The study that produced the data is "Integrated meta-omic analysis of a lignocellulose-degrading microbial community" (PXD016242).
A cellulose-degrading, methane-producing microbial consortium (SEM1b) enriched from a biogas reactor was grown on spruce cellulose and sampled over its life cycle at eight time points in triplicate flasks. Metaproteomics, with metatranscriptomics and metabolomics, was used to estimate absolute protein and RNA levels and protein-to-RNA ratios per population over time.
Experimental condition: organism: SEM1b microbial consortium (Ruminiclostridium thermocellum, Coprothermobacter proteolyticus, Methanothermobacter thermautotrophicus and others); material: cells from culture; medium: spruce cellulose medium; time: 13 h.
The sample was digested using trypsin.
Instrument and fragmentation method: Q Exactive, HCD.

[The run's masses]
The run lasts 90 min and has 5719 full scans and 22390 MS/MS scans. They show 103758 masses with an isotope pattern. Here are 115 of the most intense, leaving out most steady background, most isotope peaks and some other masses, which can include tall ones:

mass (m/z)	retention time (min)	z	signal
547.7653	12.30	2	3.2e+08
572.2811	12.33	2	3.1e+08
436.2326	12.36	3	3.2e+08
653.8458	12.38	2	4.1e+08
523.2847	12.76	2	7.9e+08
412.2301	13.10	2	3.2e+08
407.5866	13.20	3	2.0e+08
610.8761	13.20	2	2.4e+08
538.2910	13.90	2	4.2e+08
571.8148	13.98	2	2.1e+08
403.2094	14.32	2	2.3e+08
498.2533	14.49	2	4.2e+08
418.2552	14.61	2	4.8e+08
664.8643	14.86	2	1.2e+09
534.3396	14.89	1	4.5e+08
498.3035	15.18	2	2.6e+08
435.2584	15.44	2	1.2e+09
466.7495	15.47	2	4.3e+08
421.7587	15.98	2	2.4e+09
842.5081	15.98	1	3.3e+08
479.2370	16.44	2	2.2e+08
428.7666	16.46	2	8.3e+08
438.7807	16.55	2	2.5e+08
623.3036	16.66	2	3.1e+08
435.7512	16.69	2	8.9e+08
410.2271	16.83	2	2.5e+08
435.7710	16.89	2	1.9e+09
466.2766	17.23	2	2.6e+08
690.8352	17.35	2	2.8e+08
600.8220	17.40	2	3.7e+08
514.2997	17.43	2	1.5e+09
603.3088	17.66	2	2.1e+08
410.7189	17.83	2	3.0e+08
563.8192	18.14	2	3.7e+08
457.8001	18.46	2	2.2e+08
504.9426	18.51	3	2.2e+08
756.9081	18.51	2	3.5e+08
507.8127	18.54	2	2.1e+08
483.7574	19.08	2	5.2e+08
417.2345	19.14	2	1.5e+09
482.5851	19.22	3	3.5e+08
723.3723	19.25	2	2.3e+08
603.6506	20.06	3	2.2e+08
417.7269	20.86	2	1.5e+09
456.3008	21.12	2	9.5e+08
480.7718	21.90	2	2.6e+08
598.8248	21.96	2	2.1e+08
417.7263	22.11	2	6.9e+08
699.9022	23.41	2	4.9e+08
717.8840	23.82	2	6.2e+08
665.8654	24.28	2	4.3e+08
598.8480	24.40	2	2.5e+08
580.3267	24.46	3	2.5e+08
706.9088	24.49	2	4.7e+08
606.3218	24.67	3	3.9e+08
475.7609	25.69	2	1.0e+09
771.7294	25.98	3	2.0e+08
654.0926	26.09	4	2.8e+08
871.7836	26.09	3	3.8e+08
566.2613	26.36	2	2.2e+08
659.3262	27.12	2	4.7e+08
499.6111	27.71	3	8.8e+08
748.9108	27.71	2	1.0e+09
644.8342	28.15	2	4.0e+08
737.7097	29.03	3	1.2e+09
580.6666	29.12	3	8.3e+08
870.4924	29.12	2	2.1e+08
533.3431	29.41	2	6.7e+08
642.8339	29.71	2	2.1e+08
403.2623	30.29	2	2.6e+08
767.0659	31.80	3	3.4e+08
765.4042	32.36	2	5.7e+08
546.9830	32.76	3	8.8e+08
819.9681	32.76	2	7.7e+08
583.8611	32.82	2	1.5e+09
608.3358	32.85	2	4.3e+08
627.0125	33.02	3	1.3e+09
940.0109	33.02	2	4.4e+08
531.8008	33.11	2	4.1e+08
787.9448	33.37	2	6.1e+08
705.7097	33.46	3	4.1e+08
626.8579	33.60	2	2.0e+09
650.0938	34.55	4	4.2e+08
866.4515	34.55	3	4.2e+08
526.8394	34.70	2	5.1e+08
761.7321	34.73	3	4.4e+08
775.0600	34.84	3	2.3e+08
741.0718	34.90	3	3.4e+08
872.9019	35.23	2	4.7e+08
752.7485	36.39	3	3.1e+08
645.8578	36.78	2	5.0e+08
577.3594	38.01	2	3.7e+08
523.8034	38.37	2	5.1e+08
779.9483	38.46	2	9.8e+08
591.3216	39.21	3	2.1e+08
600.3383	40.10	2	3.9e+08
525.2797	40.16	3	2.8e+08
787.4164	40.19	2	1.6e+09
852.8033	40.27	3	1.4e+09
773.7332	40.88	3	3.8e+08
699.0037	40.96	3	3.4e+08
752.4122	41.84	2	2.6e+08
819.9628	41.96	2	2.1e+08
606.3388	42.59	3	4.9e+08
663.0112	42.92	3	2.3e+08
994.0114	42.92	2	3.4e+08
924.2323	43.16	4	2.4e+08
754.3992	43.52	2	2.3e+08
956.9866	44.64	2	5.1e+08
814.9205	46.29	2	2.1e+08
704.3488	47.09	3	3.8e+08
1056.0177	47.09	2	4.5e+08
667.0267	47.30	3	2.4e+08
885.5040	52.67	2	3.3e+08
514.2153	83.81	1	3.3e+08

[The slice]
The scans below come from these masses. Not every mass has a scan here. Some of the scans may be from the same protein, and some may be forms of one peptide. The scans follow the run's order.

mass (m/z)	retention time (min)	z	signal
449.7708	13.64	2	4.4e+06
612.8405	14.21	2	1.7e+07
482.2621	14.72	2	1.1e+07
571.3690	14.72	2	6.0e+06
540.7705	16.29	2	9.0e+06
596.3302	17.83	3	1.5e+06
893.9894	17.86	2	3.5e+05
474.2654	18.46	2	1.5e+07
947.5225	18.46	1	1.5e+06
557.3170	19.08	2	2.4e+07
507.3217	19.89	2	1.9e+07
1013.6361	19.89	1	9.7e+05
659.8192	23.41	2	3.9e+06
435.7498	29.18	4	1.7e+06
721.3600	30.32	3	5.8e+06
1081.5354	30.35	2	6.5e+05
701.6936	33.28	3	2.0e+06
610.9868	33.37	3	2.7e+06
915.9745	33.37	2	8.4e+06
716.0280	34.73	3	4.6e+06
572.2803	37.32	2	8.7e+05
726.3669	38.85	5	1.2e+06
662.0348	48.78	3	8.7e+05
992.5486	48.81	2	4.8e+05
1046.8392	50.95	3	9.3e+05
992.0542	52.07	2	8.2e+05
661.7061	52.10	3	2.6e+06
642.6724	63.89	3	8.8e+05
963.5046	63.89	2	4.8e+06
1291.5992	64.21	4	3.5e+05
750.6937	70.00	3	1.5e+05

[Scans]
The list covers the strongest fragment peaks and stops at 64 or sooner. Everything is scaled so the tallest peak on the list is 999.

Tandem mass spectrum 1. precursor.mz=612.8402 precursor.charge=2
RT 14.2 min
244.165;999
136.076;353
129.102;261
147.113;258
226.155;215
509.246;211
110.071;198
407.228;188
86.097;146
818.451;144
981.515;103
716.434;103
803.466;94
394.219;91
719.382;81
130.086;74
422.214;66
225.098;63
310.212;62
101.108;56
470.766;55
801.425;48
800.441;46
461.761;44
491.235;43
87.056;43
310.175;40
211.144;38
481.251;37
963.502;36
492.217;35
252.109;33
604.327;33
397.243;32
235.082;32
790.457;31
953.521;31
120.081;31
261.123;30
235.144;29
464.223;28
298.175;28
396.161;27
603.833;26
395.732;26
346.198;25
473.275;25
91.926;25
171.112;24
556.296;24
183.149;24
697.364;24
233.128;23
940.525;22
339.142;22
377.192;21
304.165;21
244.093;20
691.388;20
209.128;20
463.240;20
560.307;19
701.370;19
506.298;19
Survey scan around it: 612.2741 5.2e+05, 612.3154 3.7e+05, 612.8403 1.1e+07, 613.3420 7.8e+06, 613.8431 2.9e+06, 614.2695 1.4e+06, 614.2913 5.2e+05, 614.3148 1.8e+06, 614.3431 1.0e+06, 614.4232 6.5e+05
Peptide call: LGNHSPLVYPK (prob. 99%)
Annotation: y1 = 147.113, y2 = 244.165, y3 = 407.228, y4 = 506.298, y6 = 716.434, y7 = 803.466, y8 = 940.525, y8²⁺ = 470.766, y10²⁺ = 556.296, b2 = 171.112, b4 = 422.214, b5 = 509.246, b7 = 719.382, b8 = 818.451, b9 = 981.515, y1-H2O = 129.102, y1-NH3 = 130.086, y2-H2O = 226.155, y8-H2O²⁺ = 461.761, b5-H2O = 491.235, b5-NH3 = 492.217, b7-H2O = 701.370, b8-H2O = 800.441, b8-NH3 = 801.425, b9-H2O = 963.502, a4 = 394.219, a5 = 481.251, a7 = 691.388, a8 = 790.457, a9 = 953.521, p-H2O²⁺ = 603.833, p-NH3²⁺ = 604.327, int(PL-CO) = 183.149, int(PL) = 211.144, int(HS) = 225.098, int(YP-CO) = 233.128, int(NH) = 252.109, int(YP) = 261.123, int(SPL) = 298.175, int(PLV) = 310.212, int(NHS) = 339.142, int(GNHS) = 396.161, int(SPLV) = 397.243, int(PLVY) = 473.275, imm. L/I = 86.097, imm. N = 87.056, imm. K = 101.108, imm. H = 110.071, imm. Y = 136.076

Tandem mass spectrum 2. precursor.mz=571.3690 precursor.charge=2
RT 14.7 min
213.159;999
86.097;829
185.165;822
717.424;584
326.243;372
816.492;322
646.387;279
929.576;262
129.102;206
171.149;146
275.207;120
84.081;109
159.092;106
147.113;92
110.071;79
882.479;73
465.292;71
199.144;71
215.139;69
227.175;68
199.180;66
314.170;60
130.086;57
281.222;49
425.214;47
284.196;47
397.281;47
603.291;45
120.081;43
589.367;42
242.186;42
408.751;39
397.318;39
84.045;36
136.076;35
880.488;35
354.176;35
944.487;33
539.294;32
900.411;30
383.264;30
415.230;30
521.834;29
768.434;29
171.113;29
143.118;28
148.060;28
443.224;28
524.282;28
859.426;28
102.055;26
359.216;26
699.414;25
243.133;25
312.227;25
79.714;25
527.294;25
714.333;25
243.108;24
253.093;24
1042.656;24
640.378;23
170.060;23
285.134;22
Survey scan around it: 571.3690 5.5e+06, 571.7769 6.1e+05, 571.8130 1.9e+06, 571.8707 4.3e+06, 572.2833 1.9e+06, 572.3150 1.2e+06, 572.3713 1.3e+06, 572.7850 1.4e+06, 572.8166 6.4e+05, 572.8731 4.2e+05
Peptide call: VLLVAGGGSIKK (prob. 99%)
Annotation: y1 = 147.113, y2 = 275.207, y6 = 589.367, y7 = 646.387, y8 = 717.424, y8²⁺ = 359.216, y9 = 816.492, y9²⁺ = 408.751, y10 = 929.576, y10²⁺ = 465.292, y11 = 1042.656, y11²⁺ = 521.834, b2 = 213.159, b3 = 326.243, y1-H2O = 129.102, y1-NH3 = 130.086, y8-H2O = 699.414, a2 = 185.165, int(VA-CO) = 143.118, int(VA) = 171.113, int(LL-CO) = 199.180, int(LL) = 227.175, int(IK) = 242.186, int(AGGG) = 243.108, int(LVA) = 284.196, int(LLVA) = 397.281, imm. K-NH3 = 84.081, imm. L/I = 86.097

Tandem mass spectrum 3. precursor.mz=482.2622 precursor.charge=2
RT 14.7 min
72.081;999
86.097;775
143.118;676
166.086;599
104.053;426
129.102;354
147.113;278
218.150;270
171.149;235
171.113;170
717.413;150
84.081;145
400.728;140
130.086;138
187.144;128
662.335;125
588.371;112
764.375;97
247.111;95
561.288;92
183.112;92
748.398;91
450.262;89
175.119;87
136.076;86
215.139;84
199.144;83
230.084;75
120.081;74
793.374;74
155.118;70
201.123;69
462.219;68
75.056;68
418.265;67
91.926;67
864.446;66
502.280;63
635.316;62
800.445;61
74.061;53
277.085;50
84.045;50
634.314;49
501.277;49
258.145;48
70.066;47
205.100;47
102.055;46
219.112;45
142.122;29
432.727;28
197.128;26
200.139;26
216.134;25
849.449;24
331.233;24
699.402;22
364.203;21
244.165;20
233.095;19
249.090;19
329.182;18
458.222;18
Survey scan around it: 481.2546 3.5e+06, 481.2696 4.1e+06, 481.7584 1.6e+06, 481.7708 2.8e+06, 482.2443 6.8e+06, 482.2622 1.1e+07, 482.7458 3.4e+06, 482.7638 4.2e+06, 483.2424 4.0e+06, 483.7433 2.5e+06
Peptide call: VM(ox)EGISLAK (prob. 99%)
Annotation: y1 = 147.113, y2 = 218.150, y3 = 331.233, y4 = 418.265, y6 = 588.371, y7 = 717.413, y8 = 864.446, y8²⁺ = 432.727, b2 = 247.111, y1-H2O = 129.102, y1-NH3 = 130.086, y2-H2O = 200.139, y2-NH3 = 201.123, y7-H2O = 699.402, y8-CH4SO = 800.445, y8-CH4SO²⁺ = 400.728, b2-CH4SO = 183.112, p-CH4SO²⁺ = 450.262, int(GI-CO) = 143.118, int(GI) = 171.113, int(M(ox)E-CO) = 249.090, int(GIS) = 258.145, int(M(ox)E) = 277.085, imm. V = 72.081, imm. E-H2O = 84.045, imm. K-NH3 = 84.081, imm. L/I = 86.097, imm. E = 102.055, imm. M = 104.053

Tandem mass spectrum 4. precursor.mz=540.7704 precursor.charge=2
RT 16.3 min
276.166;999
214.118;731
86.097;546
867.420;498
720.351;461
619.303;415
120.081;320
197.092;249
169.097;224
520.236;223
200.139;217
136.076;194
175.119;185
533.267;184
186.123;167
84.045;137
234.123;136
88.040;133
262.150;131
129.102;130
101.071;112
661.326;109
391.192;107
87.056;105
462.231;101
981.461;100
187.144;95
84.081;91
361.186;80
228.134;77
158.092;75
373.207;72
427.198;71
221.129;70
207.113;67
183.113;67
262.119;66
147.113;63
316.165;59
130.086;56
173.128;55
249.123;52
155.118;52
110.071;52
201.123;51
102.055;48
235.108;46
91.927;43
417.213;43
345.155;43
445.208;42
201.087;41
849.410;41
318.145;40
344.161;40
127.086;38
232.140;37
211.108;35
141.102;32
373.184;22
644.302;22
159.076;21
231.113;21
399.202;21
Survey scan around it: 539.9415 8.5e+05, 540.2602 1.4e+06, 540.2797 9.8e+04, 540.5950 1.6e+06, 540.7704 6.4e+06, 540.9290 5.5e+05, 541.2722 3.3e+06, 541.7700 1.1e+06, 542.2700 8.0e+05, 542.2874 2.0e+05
Peptide call: LSW(kyn)AVDETR (prob. 90%)
Annotation: y1 = 175.119, y2 = 276.166, y4 = 520.236, y5 = 619.303, b2 = 201.123, b4 = 462.231, y1-NH3 = 158.092, b2-H2O = 183.113, b3-H2O = 373.184, a2 = 173.128, int(W(kyn)AV) = 361.186, imm. E-H2O = 84.045, imm. L/I = 86.097, imm. D = 88.040, imm. E = 102.055

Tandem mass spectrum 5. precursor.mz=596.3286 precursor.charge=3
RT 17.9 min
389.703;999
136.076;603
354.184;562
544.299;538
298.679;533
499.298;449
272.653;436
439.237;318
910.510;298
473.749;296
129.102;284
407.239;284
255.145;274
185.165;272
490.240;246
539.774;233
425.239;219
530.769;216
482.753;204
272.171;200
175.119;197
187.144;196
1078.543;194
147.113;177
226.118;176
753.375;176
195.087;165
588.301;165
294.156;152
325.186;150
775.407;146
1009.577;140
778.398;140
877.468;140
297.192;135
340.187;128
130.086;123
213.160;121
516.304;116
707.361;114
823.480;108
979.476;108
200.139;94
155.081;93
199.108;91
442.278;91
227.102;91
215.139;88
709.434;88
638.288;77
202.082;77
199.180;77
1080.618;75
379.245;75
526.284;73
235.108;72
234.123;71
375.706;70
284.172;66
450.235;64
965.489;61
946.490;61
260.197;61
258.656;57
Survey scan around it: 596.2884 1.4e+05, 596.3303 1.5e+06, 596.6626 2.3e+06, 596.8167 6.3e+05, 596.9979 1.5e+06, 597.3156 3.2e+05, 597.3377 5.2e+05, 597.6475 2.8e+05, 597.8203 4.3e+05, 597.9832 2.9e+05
Peptide call: HGVIHYAVSNIPGAVPR (prob. 99%)
Annotation: y1 = 175.119, y2 = 272.171, y4 = 442.278, y5 = 499.298, y6²⁺ = 298.679, y7 = 709.434, y8 = 823.480, y9 = 910.510, y10 = 1009.577, y11 = 1080.618, b2 = 195.087, b3 = 294.156, b4 = 407.239, b5 = 544.299, b5²⁺ = 272.653, b6 = 707.361, b6²⁺ = 354.184, b7 = 778.398, b7²⁺ = 389.703, b8 = 877.468, b8²⁺ = 439.237, b9²⁺ = 482.753, b10 = 1078.543, b10²⁺ = 539.774, y2-NH3 = 255.145, b5-H2O = 526.284, b9-H2O = 946.490, b9-H2O²⁺ = 473.749, b10-H2O²⁺ = 530.769, a4 = 379.245, a5 = 516.304, int(PG) = 155.081, int(VI-CO) = 185.165, int(SN) = 202.082, int(VI) = 213.160, int(PGA) = 226.118, int(YA) = 235.108, int(NIP) = 325.186, imm. Y = 136.076

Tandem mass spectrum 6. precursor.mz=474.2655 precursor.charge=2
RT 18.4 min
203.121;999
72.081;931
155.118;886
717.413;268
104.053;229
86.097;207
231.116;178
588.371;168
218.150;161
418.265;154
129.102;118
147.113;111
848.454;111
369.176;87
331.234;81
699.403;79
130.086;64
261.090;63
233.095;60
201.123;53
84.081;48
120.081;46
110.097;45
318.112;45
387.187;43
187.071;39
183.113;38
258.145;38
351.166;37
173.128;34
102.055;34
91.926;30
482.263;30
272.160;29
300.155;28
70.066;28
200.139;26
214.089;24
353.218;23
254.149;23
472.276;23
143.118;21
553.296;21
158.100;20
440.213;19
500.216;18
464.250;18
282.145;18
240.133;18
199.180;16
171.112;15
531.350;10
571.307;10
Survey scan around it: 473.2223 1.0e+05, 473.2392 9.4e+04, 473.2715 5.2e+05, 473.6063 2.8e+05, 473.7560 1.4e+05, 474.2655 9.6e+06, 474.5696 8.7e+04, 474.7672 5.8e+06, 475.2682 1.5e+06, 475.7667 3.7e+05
Against scan 3, this peptide measures about 15.99 Da lighter. Shared peaks include that scan's y1, y2, y3, y4, y6 and y7. Shifted by that mass: scan 3's b2 to 231.116, y8 to 848.454.
Peptide call: VMEGISLAK (prob. 99%)
Annotation: y1 = 147.113, y2 = 218.150, y3 = 331.234, y4 = 418.265, y5 = 531.350, y6 = 588.371, y7 = 717.413, y8 = 848.454, b2 = 231.116, y1-H2O = 129.102, y1-NH3 = 130.086, y2-H2O = 200.139, y2-NH3 = 201.123, y7-H2O = 699.403, a2 = 203.121, int(GI-CO) = 143.118, int(GI) = 171.112, int(EG) = 187.071, int(ME-CO) = 233.095, int(GIS-H2O) = 240.133, int(SLA-H2O) = 254.149, int(GIS) = 258.145, int(ME) = 261.090, int(SLA) = 272.160, int(EGI-H2O) = 282.145, int(EGI) = 300.155, int(MEG) = 318.112, int(EGIS) = 387.187, imm. V = 72.081, imm. K-NH3 = 84.081, imm. L/I = 86.097, imm. E = 102.055, imm. M = 104.053

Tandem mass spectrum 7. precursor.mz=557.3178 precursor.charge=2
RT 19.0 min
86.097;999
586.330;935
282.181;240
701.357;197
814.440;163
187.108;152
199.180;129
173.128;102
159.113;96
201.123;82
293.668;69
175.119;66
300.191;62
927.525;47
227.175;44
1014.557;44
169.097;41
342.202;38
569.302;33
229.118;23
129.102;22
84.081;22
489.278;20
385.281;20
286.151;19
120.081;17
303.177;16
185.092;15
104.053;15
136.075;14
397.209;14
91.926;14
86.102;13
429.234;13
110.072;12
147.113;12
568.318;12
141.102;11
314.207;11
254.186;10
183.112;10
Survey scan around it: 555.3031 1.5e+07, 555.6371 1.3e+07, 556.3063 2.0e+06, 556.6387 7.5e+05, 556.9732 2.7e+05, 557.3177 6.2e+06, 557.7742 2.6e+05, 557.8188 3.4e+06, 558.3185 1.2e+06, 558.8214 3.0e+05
Peptide call: VSIIDPSVQR (prob. 99%)
Annotation: y1 = 175.119, y2 = 303.177, y4 = 489.278, y5 = 586.330, y5²⁺ = 293.668, y6 = 701.357, y7 = 814.440, y8 = 927.525, y9 = 1014.557, b2 = 187.108, b3 = 300.191, y2-NH3 = 286.151, y5-H2O = 568.318, y5-NH3 = 569.302, b2-H2O = 169.097, b3-H2O = 282.181, a2 = 159.113, int(SI-CO) = 173.128, int(SI-H2O) = 183.112, int(PS) = 185.092, int(II-CO) = 199.180, int(SI) = 201.123, int(II) = 227.175, int(ID) = 229.118, int(SII) = 314.207, int(IID) = 342.202, int(SIID) = 429.234, imm. L/I = 86.097

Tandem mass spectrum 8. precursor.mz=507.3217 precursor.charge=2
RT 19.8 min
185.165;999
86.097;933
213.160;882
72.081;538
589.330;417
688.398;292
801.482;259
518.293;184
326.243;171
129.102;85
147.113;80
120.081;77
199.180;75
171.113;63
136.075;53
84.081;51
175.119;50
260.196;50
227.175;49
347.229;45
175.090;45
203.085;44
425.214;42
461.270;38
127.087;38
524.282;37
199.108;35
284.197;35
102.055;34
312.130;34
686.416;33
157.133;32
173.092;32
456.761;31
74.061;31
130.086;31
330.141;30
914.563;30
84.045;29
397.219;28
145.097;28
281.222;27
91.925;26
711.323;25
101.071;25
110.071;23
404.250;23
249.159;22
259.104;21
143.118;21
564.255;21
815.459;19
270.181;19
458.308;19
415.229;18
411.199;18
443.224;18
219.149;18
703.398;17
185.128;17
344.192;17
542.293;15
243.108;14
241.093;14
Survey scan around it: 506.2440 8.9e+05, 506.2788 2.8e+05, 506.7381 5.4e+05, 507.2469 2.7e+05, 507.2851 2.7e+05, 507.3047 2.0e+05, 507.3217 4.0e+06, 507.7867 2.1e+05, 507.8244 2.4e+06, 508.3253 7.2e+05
Relative to scan 2, the neutral mass is about 128.09 Da lighter. Recurring here: that scan's b2, b3 and y1. Moved by the same mass: that scan's y6 to 461.270 (y5 here), y7 to 518.293 (y6 here), y8 to 589.330 (y7 here), y9 to 688.398 (y8 here), y10 to 801.482 (y9 here).
Peptide call: VLLVAGGGSIK (prob. 99%)
Annotation: y1 = 147.113, y2 = 260.196, y3 = 347.229, y4 = 404.250, y5 = 461.270, y6 = 518.293, y7 = 589.330, y8 = 688.398, y9 = 801.482, y10 = 914.563, b2 = 213.160, b3 = 326.243, y1-H2O = 129.102, y1-NH3 = 130.086, a2 = 185.165, int(VA-CO) = 143.118, int(VA) = 171.113, int(LL-CO) = 199.180, int(LL) = 227.175, int(AGGG) = 243.108, int(GGGS) = 259.104, int(LVA) = 284.197, imm. V = 72.081, imm. K-NH3 = 84.081, imm. L/I = 86.097

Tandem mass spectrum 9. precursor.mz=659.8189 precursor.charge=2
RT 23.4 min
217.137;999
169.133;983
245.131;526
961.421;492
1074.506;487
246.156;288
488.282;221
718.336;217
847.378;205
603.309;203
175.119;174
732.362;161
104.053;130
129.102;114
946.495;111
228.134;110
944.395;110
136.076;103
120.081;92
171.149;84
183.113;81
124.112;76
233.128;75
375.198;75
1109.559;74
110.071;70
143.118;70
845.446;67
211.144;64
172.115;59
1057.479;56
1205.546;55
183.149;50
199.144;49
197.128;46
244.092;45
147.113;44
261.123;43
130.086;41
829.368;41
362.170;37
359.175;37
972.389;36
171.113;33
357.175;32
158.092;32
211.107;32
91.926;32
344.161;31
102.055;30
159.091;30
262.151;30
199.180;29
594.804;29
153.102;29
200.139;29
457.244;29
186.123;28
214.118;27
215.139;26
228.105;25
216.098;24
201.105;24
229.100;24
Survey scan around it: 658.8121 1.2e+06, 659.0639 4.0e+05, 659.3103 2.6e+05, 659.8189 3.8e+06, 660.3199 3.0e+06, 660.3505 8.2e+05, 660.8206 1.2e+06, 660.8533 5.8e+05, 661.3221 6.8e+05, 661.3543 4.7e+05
Peptide call: LMLNEDDLEAR (prob. 99%)
Annotation: y1 = 175.119, y2 = 246.156, y3 = 375.198, y4 = 488.282, y5 = 603.309, y6 = 718.336, y7 = 847.378, y8 = 961.421, y9 = 1074.506, y10 = 1205.546, b2 = 245.131, y1-NH3 = 158.092, y7-H2O = 829.368, y8-NH3 = 944.395, y9-NH3 = 1057.479, a2 = 217.137, int(LN-CO) = 200.139, int(NE-CO) = 216.098, int(LN) = 228.134, int(NE) = 244.092, int(LNE) = 357.175, int(MLN) = 359.175, imm. E = 102.055, imm. M = 104.053

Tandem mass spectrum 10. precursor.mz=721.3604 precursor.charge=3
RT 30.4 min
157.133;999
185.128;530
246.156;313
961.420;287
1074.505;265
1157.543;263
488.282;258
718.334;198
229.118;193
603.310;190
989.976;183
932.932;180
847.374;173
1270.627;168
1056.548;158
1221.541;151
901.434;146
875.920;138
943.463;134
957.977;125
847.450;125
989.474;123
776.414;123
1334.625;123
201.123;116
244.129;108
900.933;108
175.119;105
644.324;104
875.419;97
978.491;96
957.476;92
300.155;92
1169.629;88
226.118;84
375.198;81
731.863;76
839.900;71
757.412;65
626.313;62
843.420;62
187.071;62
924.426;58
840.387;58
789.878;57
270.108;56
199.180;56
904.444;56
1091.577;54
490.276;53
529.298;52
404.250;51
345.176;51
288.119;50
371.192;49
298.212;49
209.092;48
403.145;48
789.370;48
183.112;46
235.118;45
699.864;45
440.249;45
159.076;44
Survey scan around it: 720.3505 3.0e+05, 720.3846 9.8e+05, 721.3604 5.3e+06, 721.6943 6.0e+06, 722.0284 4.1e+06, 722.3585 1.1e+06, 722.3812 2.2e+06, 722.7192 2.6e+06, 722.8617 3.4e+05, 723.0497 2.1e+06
Against scan 9, the neutral mass is about 843.44 Da heavier. Recurring here: that scan's y2, y3, y4, y5, y6, y7, y8 and y9.
Peptide call: AIIDATDKLM(ox)LNEDDLEAR (prob. 99%)
Annotation: y1 = 175.119, y2 = 246.156, y3 = 375.198, y4 = 488.282, y5 = 603.310, y6 = 718.334, y7 = 847.374, y8 = 961.420, y9 = 1074.505, y10 = 1221.541, y11 = 1334.625, y12²⁺ = 731.863, y13²⁺ = 789.370, y14²⁺ = 839.900, y15²⁺ = 875.419, y16²⁺ = 932.932, y17²⁺ = 989.474, b2 = 185.128, b3 = 298.212, y10-CH4SO = 1157.543, y11-CH4SO = 1270.627, y12-CH4SO²⁺ = 699.864, y15-CH4SO²⁺ = 843.420, y16-CH4SO²⁺ = 900.933, y16-NH3²⁺ = 924.426, y17-CH4SO²⁺ = 957.476, a2 = 157.133, int(DA-CO) = 159.076, int(DA) = 187.071, int(ID-CO) = 201.123, int(ID) = 229.118, int(DK) = 244.129, int(DAT-H2O) = 270.108, int(DAT) = 288.119, int(IDA) = 300.155, int(TDK) = 345.176, int(DATD) = 403.145, y13²⁺ M+1 = 789.878, y15²⁺ M+1 = 875.920, y16-CH4SO²⁺ M+1 = 901.434, y17-CH4SO²⁺ M+1 = 957.977, y17²⁺ M+1 = 989.976

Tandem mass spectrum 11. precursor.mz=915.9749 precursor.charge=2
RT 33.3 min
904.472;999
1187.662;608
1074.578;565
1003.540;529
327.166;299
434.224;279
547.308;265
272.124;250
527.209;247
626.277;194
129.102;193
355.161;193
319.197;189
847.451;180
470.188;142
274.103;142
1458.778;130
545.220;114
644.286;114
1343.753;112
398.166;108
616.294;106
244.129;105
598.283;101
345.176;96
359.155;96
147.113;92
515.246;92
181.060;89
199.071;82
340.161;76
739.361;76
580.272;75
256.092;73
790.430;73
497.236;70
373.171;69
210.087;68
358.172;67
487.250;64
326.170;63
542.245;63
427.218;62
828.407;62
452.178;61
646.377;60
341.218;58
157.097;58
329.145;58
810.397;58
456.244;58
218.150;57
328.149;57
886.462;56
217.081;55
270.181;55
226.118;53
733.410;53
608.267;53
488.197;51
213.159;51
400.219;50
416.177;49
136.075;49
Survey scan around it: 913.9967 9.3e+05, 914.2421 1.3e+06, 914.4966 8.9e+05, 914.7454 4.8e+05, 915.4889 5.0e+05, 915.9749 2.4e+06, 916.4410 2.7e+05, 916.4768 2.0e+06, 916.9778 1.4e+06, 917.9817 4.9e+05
Peptide call: ESGVDGVLAVGGGSVIDTAK (prob. 99%)
Annotation: y1 = 147.113, y2 = 218.150, y3 = 319.197, y4 = 434.224, y5 = 547.308, y6 = 646.377, y7 = 733.410, y8 = 790.430, y9 = 847.451, y10 = 904.472, y11 = 1003.540, y12 = 1074.578, y13 = 1187.662, y15 = 1343.753, y16 = 1458.778, b2 = 217.081, b3 = 274.103, b4 = 373.171, b5 = 488.197, b6 = 545.220, b7 = 644.286, b9 = 828.407, y1-H2O = 129.102, y10-H2O = 886.462, b2-H2O = 199.071, b3-H2O = 256.092, b4-H2O = 355.161, b5-H2O = 470.188, b6-H2O = 527.209, b7-H2O = 626.277, b8-H2O = 739.361, b9-H2O = 810.397, a4 = 345.176, a7 = 616.294, int(GV) = 157.097, int(VL) = 213.159, int(SGV-H2O) = 226.118, int(SGV) = 244.129, int(GVL) = 270.181, int(GVD) = 272.124, int(GVDG) = 329.145, int(GVLA) = 341.218, int(SGVD) = 359.155

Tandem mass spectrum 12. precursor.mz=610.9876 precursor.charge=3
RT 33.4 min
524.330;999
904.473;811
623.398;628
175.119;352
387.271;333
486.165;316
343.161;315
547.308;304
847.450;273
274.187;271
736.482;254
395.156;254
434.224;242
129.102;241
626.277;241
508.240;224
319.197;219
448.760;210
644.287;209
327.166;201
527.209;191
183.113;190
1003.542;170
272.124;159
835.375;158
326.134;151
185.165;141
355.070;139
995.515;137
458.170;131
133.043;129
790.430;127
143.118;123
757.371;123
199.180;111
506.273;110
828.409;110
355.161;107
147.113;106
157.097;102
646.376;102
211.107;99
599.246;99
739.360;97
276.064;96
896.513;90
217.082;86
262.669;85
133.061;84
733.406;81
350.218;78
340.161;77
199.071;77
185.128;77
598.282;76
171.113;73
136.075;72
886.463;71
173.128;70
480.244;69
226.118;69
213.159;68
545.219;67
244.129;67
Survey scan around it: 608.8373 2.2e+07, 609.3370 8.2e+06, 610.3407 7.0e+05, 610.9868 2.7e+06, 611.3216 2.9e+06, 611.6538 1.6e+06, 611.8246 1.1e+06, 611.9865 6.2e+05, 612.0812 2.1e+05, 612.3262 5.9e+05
The same neutral mass as scan 11, in a different charge state and at about the same time. Recurring here: that scan's y4, y5, y6, y7, y8, y9, y10 and y11.
Peptide call: ESGVDGVLAVGGGSVIDTAK (prob. 99%)
Annotation: y1 = 147.113, y3 = 319.197, y4 = 434.224, y5 = 547.308, y6 = 646.376, y7 = 733.406, y8 = 790.430, y9 = 847.450, y10 = 904.473, y11 = 1003.542, b2 = 217.082, b6 = 545.219, b7 = 644.287, b8 = 757.371, b9 = 828.409, y1-H2O = 129.102, y10-H2O = 886.463, b2-H2O = 199.071, b4-H2O = 355.161, b6-H2O = 527.209, b7-H2O = 626.277, b8-H2O = 739.360, int(SGV-H2O) = 226.118, int(SGV) = 244.129, int(GVD) = 272.124

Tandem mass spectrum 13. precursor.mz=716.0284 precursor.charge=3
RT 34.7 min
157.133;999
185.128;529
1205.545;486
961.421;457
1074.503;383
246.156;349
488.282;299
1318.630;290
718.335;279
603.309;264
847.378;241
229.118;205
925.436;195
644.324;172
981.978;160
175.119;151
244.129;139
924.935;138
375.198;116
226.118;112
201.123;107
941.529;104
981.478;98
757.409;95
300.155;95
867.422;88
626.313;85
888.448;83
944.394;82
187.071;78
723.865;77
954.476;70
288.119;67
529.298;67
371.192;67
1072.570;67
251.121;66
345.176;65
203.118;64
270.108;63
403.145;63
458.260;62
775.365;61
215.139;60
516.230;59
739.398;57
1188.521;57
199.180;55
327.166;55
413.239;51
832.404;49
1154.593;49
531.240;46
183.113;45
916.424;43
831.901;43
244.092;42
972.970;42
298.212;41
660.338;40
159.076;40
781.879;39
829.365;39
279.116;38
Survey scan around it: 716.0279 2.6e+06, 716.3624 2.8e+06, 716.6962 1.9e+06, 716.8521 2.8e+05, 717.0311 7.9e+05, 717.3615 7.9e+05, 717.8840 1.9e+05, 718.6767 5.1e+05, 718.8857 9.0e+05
Against scan 10, the neutral mass is about 16.00 Da lighter. Shared peaks include that scan's y2, y3, y4, y5, y6, y7, y8 and y9. Moved by the same mass, divided by the ion's charge: that scan's y10 to 1205.545, y11 to 1318.630, y12²⁺ to 723.865, y14²⁺ to 831.901, y15²⁺ to 867.422.
Peptide call: AIIDATDKLMLNEDDLEAR (prob. 99%)
Annotation: y1 = 175.119, y2 = 246.156, y3 = 375.198, y4 = 488.282, y5 = 603.309, y6 = 718.335, y7 = 847.378, y8 = 961.421, y9 = 1074.503, y10 = 1205.545, y11 = 1318.630, y12²⁺ = 723.865, y14²⁺ = 831.901, y15²⁺ = 867.422, y16²⁺ = 924.935, y17²⁺ = 981.478, b2 = 185.128, b3 = 298.212, b4 = 413.239, b9 = 941.529, b10 = 1072.570, y7-H2O = 829.365, y8-NH3 = 944.394, y10-NH3 = 1188.521, y16-NH3²⁺ = 916.424, y17-NH3²⁺ = 972.970, a2 = 157.133, int(DA-CO) = 159.076, int(DA) = 187.071, int(ID-CO) = 201.123, int(ID) = 229.118, int(NE) = 244.092, int(DK) = 244.129, int(DAT-H2O) = 270.108, int(DAT) = 288.119, int(IDA) = 300.155, int(TDK-H2O) = 327.166, int(TDK) = 345.176, int(DATD) = 403.145, int(TDKL) = 458.260, y14²⁺ M+1 = 832.404, y16²⁺ M+1 = 925.436, y17²⁺ M+1 = 981.978

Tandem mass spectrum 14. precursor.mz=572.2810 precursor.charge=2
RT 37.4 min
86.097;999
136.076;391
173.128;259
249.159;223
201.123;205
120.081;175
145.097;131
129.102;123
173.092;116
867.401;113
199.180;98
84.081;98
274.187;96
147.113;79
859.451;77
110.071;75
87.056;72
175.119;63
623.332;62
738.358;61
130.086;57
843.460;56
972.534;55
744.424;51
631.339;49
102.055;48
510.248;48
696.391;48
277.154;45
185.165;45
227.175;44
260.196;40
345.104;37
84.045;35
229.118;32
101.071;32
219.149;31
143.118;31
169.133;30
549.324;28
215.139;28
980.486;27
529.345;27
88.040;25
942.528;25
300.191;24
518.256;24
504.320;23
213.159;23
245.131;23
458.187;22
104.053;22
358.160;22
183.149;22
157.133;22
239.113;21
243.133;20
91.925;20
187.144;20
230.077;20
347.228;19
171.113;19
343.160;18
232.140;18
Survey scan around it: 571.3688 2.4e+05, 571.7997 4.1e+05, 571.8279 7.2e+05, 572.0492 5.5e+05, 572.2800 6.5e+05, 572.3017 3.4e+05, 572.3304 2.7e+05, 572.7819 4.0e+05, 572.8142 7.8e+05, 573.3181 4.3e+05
Peptide call: YLEDIFMGR (prob. 99%)
Annotation: y1 = 175.119, y2 = 232.140, y4 = 510.248, y5 = 623.332, y6 = 738.358, y7 = 867.401, y8 = 980.486, b2 = 277.154, a2 = 249.159, int(LE-CO) = 215.139, int(DI) = 229.118, int(LE) = 243.133, int(LED) = 358.160, imm. E-H2O = 84.045, imm. L/I = 86.097, imm. D = 88.040, imm. E = 102.055, imm. M = 104.053, imm. F = 120.081, imm. Y = 136.076
Probable co-eluting peptide: SLVFFTTSLK [z=2] - y1 = 147.113, b2 = 201.123, y2 = 260.196, b3 = 300.191, y3 = 347.228, y5 = 549.324, y6 = 696.391, y7 = 843.460, y8 = 942.528

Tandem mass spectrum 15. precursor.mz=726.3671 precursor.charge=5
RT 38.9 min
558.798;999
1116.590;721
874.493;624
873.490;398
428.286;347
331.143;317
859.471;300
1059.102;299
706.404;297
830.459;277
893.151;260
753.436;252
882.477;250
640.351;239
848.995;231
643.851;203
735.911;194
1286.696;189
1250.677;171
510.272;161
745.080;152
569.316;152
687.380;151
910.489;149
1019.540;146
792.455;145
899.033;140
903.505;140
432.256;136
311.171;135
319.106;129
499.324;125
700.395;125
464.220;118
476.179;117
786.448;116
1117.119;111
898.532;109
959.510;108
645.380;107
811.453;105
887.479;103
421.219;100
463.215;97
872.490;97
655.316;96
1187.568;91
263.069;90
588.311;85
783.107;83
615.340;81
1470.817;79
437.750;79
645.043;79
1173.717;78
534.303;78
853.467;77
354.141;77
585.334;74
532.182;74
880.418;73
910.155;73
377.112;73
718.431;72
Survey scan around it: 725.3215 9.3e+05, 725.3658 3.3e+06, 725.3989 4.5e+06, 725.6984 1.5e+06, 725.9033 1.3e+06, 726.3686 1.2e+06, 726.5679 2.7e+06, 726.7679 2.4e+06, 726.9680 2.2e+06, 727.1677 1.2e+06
Peptide call: unassigned

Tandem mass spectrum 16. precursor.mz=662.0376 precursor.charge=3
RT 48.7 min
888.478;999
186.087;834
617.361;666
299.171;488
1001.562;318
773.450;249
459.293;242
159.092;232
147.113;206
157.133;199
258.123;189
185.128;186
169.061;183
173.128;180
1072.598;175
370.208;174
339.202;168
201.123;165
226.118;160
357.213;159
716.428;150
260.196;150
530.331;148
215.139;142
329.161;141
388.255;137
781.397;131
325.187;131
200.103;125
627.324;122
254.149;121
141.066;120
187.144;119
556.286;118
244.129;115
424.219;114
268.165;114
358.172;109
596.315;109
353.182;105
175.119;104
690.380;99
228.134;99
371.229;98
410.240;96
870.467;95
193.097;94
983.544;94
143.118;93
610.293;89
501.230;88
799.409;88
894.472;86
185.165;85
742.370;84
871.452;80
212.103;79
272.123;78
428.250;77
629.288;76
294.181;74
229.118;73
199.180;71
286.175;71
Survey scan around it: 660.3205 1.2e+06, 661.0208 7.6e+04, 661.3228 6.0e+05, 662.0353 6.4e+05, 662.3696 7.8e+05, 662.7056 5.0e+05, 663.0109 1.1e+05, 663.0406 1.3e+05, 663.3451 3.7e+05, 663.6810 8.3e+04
Peptide call: ANLAWAATLALN(deam)GVSAAQLK (prob. 99%)
Annotation: y1 = 147.113, y2 = 260.196, y3 = 388.255, y4 = 459.293, y5 = 530.331, y6 = 617.361, y7 = 716.428, y8 = 773.450, y9 = 888.478, y10 = 1001.562, y11 = 1072.598, b2 = 186.087, b3 = 299.171, b4 = 370.208, b5 = 556.286, b6 = 627.324, b8 = 799.409, y3-NH3 = 371.229, y9-H2O = 870.467, y9-NH3 = 871.452, b2-NH3 = 169.061, b4-NH3 = 353.182, b6-NH3 = 610.293, b8-H2O = 781.397, int(LA-CO) = 157.133, int(LA) = 185.128, int(TL-CO) = 187.144, int(AQ) = 200.103, int(LN(deam)-CO) = 201.123, int(TL) = 215.139, int(AAT-H2O) = 226.118, int(NL) = 228.134, int(LN(deam)) = 229.118, int(AAT) = 244.129, int(AW) = 258.123, int(ATL-H2O) = 268.165, int(N(deam)GV) = 272.123, int(ATL) = 286.175, int(AWA) = 329.161, int(AATL) = 357.213, int(SAAQ) = 358.172, imm. W = 159.092

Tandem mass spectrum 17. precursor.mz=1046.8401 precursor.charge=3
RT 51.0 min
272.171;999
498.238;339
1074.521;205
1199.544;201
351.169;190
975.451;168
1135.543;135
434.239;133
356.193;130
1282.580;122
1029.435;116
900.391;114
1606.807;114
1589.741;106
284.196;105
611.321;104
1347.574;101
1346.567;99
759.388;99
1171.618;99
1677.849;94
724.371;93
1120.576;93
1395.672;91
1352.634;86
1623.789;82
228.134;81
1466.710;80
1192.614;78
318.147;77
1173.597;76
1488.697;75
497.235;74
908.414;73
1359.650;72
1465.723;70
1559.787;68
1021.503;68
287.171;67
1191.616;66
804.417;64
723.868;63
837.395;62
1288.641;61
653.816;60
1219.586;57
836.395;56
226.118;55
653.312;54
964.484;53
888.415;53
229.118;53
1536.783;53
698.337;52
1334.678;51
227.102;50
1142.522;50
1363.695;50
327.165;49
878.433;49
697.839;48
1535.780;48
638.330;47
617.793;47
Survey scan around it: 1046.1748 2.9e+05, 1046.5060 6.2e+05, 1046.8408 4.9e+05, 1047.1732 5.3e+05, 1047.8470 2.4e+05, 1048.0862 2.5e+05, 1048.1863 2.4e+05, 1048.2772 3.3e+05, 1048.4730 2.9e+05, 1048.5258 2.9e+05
Peptide call: VIAETGAGQHGVATATAAALMGMEC(cam)EIFM(ox)GK (prob. 90%)
Annotation: y3 = 351.169, y4 = 498.238, y5 = 611.321, y7 = 900.391, y8 = 1029.435, b3 = 284.196, b10 = 964.484, b11 = 1021.503, b12 = 1120.576, b13 = 1191.616, b15 = 1363.695, b17 = 1535.780, b18 = 1606.807, b19 = 1677.849, y3-CH4SO = 287.171, y4-CH4SO = 434.239, y7-CH4SO = 836.395, b13-H2O = 1173.597, b16-H2O²⁺ = 723.868, b17-H2O²⁺ = 759.388, int(GVA) = 228.134, b16-H2O²⁺ M+1 = 724.371, b13 M+1 = 1192.614, b17 M+1 = 1536.783

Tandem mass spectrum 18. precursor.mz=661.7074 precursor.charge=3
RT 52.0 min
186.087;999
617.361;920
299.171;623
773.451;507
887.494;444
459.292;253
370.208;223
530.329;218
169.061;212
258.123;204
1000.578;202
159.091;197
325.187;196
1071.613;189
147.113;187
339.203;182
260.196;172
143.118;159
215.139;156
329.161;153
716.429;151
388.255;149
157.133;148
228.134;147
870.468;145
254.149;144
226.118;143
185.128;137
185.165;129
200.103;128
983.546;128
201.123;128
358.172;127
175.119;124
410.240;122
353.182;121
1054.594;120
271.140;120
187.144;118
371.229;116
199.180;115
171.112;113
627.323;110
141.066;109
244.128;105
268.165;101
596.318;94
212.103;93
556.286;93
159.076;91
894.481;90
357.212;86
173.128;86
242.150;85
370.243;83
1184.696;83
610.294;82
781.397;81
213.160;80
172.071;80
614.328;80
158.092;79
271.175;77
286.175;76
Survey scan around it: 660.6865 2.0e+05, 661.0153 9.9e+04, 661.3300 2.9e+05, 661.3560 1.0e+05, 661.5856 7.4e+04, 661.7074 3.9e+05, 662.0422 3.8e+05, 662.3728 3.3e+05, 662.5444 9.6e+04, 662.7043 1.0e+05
Against scan 16, the neutral mass is about 0.99 Da lighter. Recurring here: scan 16's y1, y2, y3, y4, y5, y6, y7 and y8. Moved by the same mass: that scan's y9 to 887.494, y10 to 1000.578, y11 to 1071.613.
Peptide call: ANLAWAATLALNGVSAAQLK (prob. 99%)
Annotation: y1 = 147.113, y2 = 260.196, y3 = 388.255, y4 = 459.292, y5 = 530.329, y6 = 617.361, y7 = 716.429, y8 = 773.451, y9 = 887.494, y10 = 1000.578, y11 = 1071.613, y12 = 1184.696, b2 = 186.087, b3 = 299.171, b4 = 370.208, b5 = 556.286, b6 = 627.323, y3-H2O = 370.243, y3-NH3 = 371.229, y9-NH3 = 870.468, y11-NH3 = 1054.594, b2-NH3 = 169.061, b4-NH3 = 353.182, b6-NH3 = 610.294, b8-H2O = 781.397, b9-H2O = 894.481, a2 = 158.092, a3 = 271.175, int(SA-H2O) = 141.066, int(LA-CO) = 157.133, int(SA) = 159.076, int(NG) = 172.071, int(LA) = 185.128, int(TL-CO) = 187.144, int(AQ) = 200.103, int(TL) = 215.139, int(AAT-H2O) = 226.118, int(NL) = 228.134, int(QL) = 242.150, int(AAT) = 244.128, int(AW) = 258.123, int(ATL-H2O) = 268.165, int(NGV) = 271.140, int(ATL) = 286.175, int(AWA) = 329.161, int(AATL) = 357.212, int(NGVS) = 358.172, imm. W = 159.091

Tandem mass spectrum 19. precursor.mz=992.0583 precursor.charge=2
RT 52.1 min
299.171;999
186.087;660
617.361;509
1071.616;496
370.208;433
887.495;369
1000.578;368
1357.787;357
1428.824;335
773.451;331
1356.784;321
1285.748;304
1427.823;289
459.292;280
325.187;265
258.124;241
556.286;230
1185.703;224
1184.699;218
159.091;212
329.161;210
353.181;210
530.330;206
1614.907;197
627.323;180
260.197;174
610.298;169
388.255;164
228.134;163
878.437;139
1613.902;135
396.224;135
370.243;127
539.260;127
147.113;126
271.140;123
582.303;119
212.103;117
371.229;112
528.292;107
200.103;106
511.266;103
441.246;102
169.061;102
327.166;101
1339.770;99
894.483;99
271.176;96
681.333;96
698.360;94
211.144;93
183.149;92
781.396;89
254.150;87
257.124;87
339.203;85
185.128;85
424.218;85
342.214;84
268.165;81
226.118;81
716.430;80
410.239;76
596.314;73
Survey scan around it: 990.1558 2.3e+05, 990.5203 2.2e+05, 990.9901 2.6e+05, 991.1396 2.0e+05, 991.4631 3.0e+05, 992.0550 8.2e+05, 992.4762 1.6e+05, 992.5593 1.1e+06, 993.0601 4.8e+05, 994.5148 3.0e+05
The same neutral mass as scan 18, in a different charge state and at about the same time. Recurring here: that scan's y5, y6, y7, y8, y9, y10, y11 and y12.
Peptide call: ANLAWAATLALNGVSAAQLK (prob. 99%)
Annotation: y1 = 147.113, y2 = 260.197, y3 = 388.255, y4 = 459.292, y5 = 530.330, y6 = 617.361, y7 = 716.430, y8 = 773.451, y9 = 887.495, y10 = 1000.578, y11 = 1071.616, y12 = 1184.699, y13 = 1285.748, y14 = 1356.784, y15 = 1427.823, y16 = 1613.902, b2 = 186.087, b3 = 299.171, b4 = 370.208, b5 = 556.286, b6 = 627.323, b7 = 698.360, y3-H2O = 370.243, y3-NH3 = 371.229, b2-NH3 = 169.061, b4-NH3 = 353.181, b5-NH3 = 539.260, b6-NH3 = 610.298, b7-NH3 = 681.333, b8-H2O = 781.396, b9-H2O = 894.483, a3 = 271.176, a4 = 342.214, a5 = 528.292, int(LA) = 185.128, int(AQ) = 200.103, int(NL) = 228.134, int(AW) = 258.124, int(NGV) = 271.140, int(AWA) = 329.161, imm. W = 159.091, y12 M+1 = 1185.703, y14 M+1 = 1357.787, y15 M+1 = 1428.824, y16 M+1 = 1614.907

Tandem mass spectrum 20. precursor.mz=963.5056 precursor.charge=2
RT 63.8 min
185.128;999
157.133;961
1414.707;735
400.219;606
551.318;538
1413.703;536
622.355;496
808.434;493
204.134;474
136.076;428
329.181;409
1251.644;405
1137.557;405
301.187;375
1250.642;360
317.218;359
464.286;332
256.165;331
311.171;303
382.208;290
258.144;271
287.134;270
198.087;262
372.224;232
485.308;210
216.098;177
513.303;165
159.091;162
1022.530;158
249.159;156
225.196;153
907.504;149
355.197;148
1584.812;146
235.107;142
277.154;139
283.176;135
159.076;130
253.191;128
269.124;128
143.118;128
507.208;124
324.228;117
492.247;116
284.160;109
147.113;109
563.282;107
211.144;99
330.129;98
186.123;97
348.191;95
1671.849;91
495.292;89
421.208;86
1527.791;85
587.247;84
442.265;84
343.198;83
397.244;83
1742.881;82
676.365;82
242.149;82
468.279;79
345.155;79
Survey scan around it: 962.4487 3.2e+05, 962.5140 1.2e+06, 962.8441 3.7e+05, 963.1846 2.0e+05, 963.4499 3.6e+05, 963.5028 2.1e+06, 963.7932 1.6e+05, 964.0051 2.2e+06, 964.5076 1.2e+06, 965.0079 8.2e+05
Peptide call: AIASGIYLDDVWASFLGK (prob. 99%)
Annotation: y1 = 147.113, y2 = 204.134, y3 = 317.218, y4 = 464.286, y5 = 551.318, y6 = 622.355, y7 = 808.434, y8 = 907.504, y9 = 1022.530, y10 = 1137.557, y11 = 1250.642, y12 = 1413.703, b2 = 185.128, b3 = 256.165, b4 = 343.198, b5 = 400.219, b6 = 513.303, b7 = 676.365, y2-H2O = 186.123, b5-H2O = 382.208, b6-H2O = 495.292, a2 = 157.133, a5 = 372.224, a6 = 485.308, int(AS) = 159.076, int(ASG-H2O) = 198.087, int(ASG) = 216.098, int(SF) = 235.107, int(IY-CO) = 249.159, int(SGI) = 258.144, int(IY) = 277.154, int(IASG) = 329.181, int(DDV) = 330.129, int(WAS) = 345.155, int(SFL) = 348.191, int(SGIY) = 421.208, int(YLDD) = 507.208, imm. Y = 136.076, imm. W = 159.091, y11 M+1 = 1251.644, y12 M+1 = 1414.707

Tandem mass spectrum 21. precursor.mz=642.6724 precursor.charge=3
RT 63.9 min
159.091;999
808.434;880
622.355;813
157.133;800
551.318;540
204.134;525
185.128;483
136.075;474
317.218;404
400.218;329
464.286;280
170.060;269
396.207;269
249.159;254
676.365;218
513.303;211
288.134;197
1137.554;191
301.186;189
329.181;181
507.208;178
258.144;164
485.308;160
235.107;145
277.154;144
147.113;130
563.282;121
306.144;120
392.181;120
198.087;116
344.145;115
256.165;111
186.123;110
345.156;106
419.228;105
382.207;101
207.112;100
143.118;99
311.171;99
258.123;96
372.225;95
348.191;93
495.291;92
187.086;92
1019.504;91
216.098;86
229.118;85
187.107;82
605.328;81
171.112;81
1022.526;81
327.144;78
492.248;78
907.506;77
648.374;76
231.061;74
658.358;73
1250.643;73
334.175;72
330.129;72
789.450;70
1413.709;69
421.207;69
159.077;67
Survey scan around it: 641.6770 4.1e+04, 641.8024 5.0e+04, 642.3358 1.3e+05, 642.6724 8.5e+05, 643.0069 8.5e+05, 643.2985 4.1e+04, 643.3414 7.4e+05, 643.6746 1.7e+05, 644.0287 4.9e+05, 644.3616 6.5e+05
The same neutral mass as scan 20, at another charge and at about the same time. Shared peaks include scan 20's y5, y6, y7, y8, y9, y10, y11 and y12.
Peptide call: AIASGIYLDDVWASFLGK (prob. 99%)
Annotation: y1 = 147.113, y2 = 204.134, y3 = 317.218, y4 = 464.286, y5 = 551.318, y6 = 622.355, y7 = 808.434, y8 = 907.506, y9 = 1022.526, y10 = 1137.554, y11 = 1250.643, y12 = 1413.709, b2 = 185.128, b3 = 256.165, b5 = 400.218, b6 = 513.303, b7 = 676.365, b8 = 789.450, b10 = 1019.504, y2-H2O = 186.123, y2-NH3 = 187.107, y6-NH3 = 605.328, y7-NH3²⁺ = 396.207, b5-H2O = 382.207, b6-H2O = 495.291, b7-H2O = 658.358, a2 = 157.133, a5 = 372.225, a6 = 485.308, a7 = 648.374, int(GI-CO) = 143.118, int(AS) = 159.077, int(GI) = 171.112, int(ASG-H2O) = 198.087, int(SF-CO) = 207.112, int(ASG) = 216.098, int(LD) = 229.118, int(DD) = 231.061, int(SF) = 235.107, int(IY-CO) = 249.159, int(WA) = 258.123, int(SGI) = 258.144, int(IY) = 277.154, int(ASF-H2O) = 288.134, int(ASF) = 306.144, int(WAS-H2O) = 327.144, int(IASG) = 329.181, int(DDV) = 330.129, int(GIY) = 334.175, int(LDD) = 344.145, int(WAS) = 345.156, int(SFL) = 348.191, int(YLD) = 392.181, int(ASFL) = 419.228, int(SGIY) = 421.207, int(YLDD) = 507.208, imm. Y = 136.075, imm. W = 159.091

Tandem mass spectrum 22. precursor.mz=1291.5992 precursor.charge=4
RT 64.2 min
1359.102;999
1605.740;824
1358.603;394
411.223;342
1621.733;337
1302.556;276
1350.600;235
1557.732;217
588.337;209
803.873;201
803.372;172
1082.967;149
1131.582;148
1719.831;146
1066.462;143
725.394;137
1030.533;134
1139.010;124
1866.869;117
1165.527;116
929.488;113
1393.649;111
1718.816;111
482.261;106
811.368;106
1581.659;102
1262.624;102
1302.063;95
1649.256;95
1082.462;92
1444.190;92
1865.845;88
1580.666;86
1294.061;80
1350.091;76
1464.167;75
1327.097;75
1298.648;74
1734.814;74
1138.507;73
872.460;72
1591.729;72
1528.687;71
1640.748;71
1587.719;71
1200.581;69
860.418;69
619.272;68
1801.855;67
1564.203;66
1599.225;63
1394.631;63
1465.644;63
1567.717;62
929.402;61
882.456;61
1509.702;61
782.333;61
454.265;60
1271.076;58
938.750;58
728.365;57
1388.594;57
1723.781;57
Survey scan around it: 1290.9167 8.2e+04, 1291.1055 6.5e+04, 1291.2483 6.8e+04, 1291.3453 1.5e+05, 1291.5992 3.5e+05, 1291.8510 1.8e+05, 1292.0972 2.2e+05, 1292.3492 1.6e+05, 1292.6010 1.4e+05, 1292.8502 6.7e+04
Peptide call: not identified

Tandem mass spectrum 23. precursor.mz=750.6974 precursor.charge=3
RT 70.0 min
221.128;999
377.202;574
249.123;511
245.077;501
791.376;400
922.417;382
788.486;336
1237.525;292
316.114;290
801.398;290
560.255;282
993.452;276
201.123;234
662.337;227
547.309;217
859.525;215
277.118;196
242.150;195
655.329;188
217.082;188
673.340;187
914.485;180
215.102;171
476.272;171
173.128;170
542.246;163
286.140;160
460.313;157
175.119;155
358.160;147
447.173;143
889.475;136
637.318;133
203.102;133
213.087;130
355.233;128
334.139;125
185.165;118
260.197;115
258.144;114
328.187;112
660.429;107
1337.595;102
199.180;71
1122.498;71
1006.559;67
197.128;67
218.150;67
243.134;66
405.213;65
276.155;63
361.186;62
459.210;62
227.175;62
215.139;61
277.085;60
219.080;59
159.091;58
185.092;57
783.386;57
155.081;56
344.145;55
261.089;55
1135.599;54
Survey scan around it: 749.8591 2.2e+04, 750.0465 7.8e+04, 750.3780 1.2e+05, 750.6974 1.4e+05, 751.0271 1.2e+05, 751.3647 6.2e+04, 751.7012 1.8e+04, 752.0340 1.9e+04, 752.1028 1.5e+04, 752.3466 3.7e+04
Peptide call: TTDELLQIVDEAMEDAVTEK (prob. 99%)
Annotation: y2 = 276.155, y3 = 377.202, y4 = 476.272, y5 = 547.309, y6 = 662.337, y7 = 791.376, y8 = 922.417, y9 = 993.452, y10 = 1122.498, y11 = 1237.525, b2 = 203.102, b4 = 447.173, b5 = 560.255, b6 = 673.340, b7 = 801.398, b8 = 914.485, y2-H2O = 258.144, b2-H2O = 185.092, b5-H2O = 542.246, b6-H2O = 655.329, b7-H2O = 783.386, int(DAV) = 286.140, int(DEA) = 316.114, int(IVD) = 328.187, int(VDE) = 344.145, int(LLQ) = 355.233, int(DEL) = 358.160, int(TDEL) = 459.210

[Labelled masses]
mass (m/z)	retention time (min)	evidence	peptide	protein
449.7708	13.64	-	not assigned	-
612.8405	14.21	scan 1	LGNHSPLVYPK	NADH-dependent butanol dehydrogenase a (Bdh i) (B5Y9G2)
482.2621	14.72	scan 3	VM(ox)EGISLAK	NADH-dependent butanol dehydrogenase a (Bdh i) (B5Y9G2)
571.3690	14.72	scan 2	VLLVAGGGSIKK	NADH-dependent butanol dehydrogenase a (Bdh i) (B5Y9G2)
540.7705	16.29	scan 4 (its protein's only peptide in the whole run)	LSW(kyn)AVDETR	pdp (rests on one peptide)
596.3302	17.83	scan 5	HGVIHYAVSNIPGAVPR	ald
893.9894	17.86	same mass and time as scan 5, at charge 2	HGVIHYAVSNIPGAVPR	ald
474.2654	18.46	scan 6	VMEGISLAK	NADH-dependent butanol dehydrogenase a (Bdh i) (B5Y9G2)
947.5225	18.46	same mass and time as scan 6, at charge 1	VMEGISLAK	NADH-dependent butanol dehydrogenase a (Bdh i) (B5Y9G2)
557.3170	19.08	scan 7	VSIIDPSVQR	NADH-dependent butanol dehydrogenase a (Bdh i) (B5Y9G2)
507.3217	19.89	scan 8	VLLVAGGGSIK	NADH-dependent butanol dehydrogenase a (Bdh i) (B5Y9G2)
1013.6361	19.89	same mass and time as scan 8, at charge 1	VLLVAGGGSIK	NADH-dependent butanol dehydrogenase a (Bdh i) (B5Y9G2)
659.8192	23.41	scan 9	LMLNEDDLEAR	NADH-dependent butanol dehydrogenase a (Bdh i) (B5Y9G2)
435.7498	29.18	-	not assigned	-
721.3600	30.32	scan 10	AIIDATDKLM(ox)LNEDDLEAR	NADH-dependent butanol dehydrogenase a (Bdh i) (B5Y9G2)
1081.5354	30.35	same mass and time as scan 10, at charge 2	AIIDATDKLM(ox)LNEDDLEAR	NADH-dependent butanol dehydrogenase a (Bdh i) (B5Y9G2)
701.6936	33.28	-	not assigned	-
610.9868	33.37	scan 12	ESGVDGVLAVGGGSVIDTAK	NADH-dependent butanol dehydrogenase a (Bdh i) (B5Y9G2)
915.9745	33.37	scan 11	ESGVDGVLAVGGGSVIDTAK	NADH-dependent butanol dehydrogenase a (Bdh i) (B5Y9G2)
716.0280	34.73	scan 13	AIIDATDKLMLNEDDLEAR	NADH-dependent butanol dehydrogenase a (Bdh i) (B5Y9G2)
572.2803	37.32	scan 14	YLEDIFMGR	ald
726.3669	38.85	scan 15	not assigned	-
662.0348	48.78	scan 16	ANLAWAATLALN(deam)GVSAAQLK	NADH-dependent butanol dehydrogenase a (Bdh i) (B5Y9G2)
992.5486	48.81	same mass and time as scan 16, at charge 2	ANLAWAATLALN(deam)GVSAAQLK	NADH-dependent butanol dehydrogenase a (Bdh i) (B5Y9G2)
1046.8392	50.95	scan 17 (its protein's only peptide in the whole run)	VIAETGAGQHGVATATAAALMGMEC(cam)EIFM(ox)GK	trpB (rests on one peptide)
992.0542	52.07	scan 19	ANLAWAATLALNGVSAAQLK	NADH-dependent butanol dehydrogenase a (Bdh i) (B5Y9G2)
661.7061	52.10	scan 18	ANLAWAATLALNGVSAAQLK	NADH-dependent butanol dehydrogenase a (Bdh i) (B5Y9G2)
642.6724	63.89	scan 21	AIASGIYLDDVWASFLGK	NADH-dependent butanol dehydrogenase a (Bdh i) (B5Y9G2)
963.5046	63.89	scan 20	AIASGIYLDDVWASFLGK	NADH-dependent butanol dehydrogenase a (Bdh i) (B5Y9G2)
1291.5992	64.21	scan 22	not assigned	-
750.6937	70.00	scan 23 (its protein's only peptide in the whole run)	TTDELLQIVDEAMEDAVTEK	Aspartokinase (A0A842YNK9) (rests on one peptide)

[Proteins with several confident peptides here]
- Scans 1, 2, 3, 6, 7, 8, 9, 10, 11, 12, 13, 16, 18, 19, 20 and 21: 10 peptides of NADH-dependent butanol dehydrogenase a (Bdh i) (COPRO5265_1098, B5Y9G2, Coprothermobacter proteolyticus). These scans cover residues 34-45, 78-124, 161-181 and 222-260 of its 379 residues.
- Scans 5 and 14: 2 peptides of Alanine dehydrogenase (ald, F4LWA8, Tepidanaerobacter acetatoxydans). These scans cover residues 206-214 and 292-308 of its 374 residues.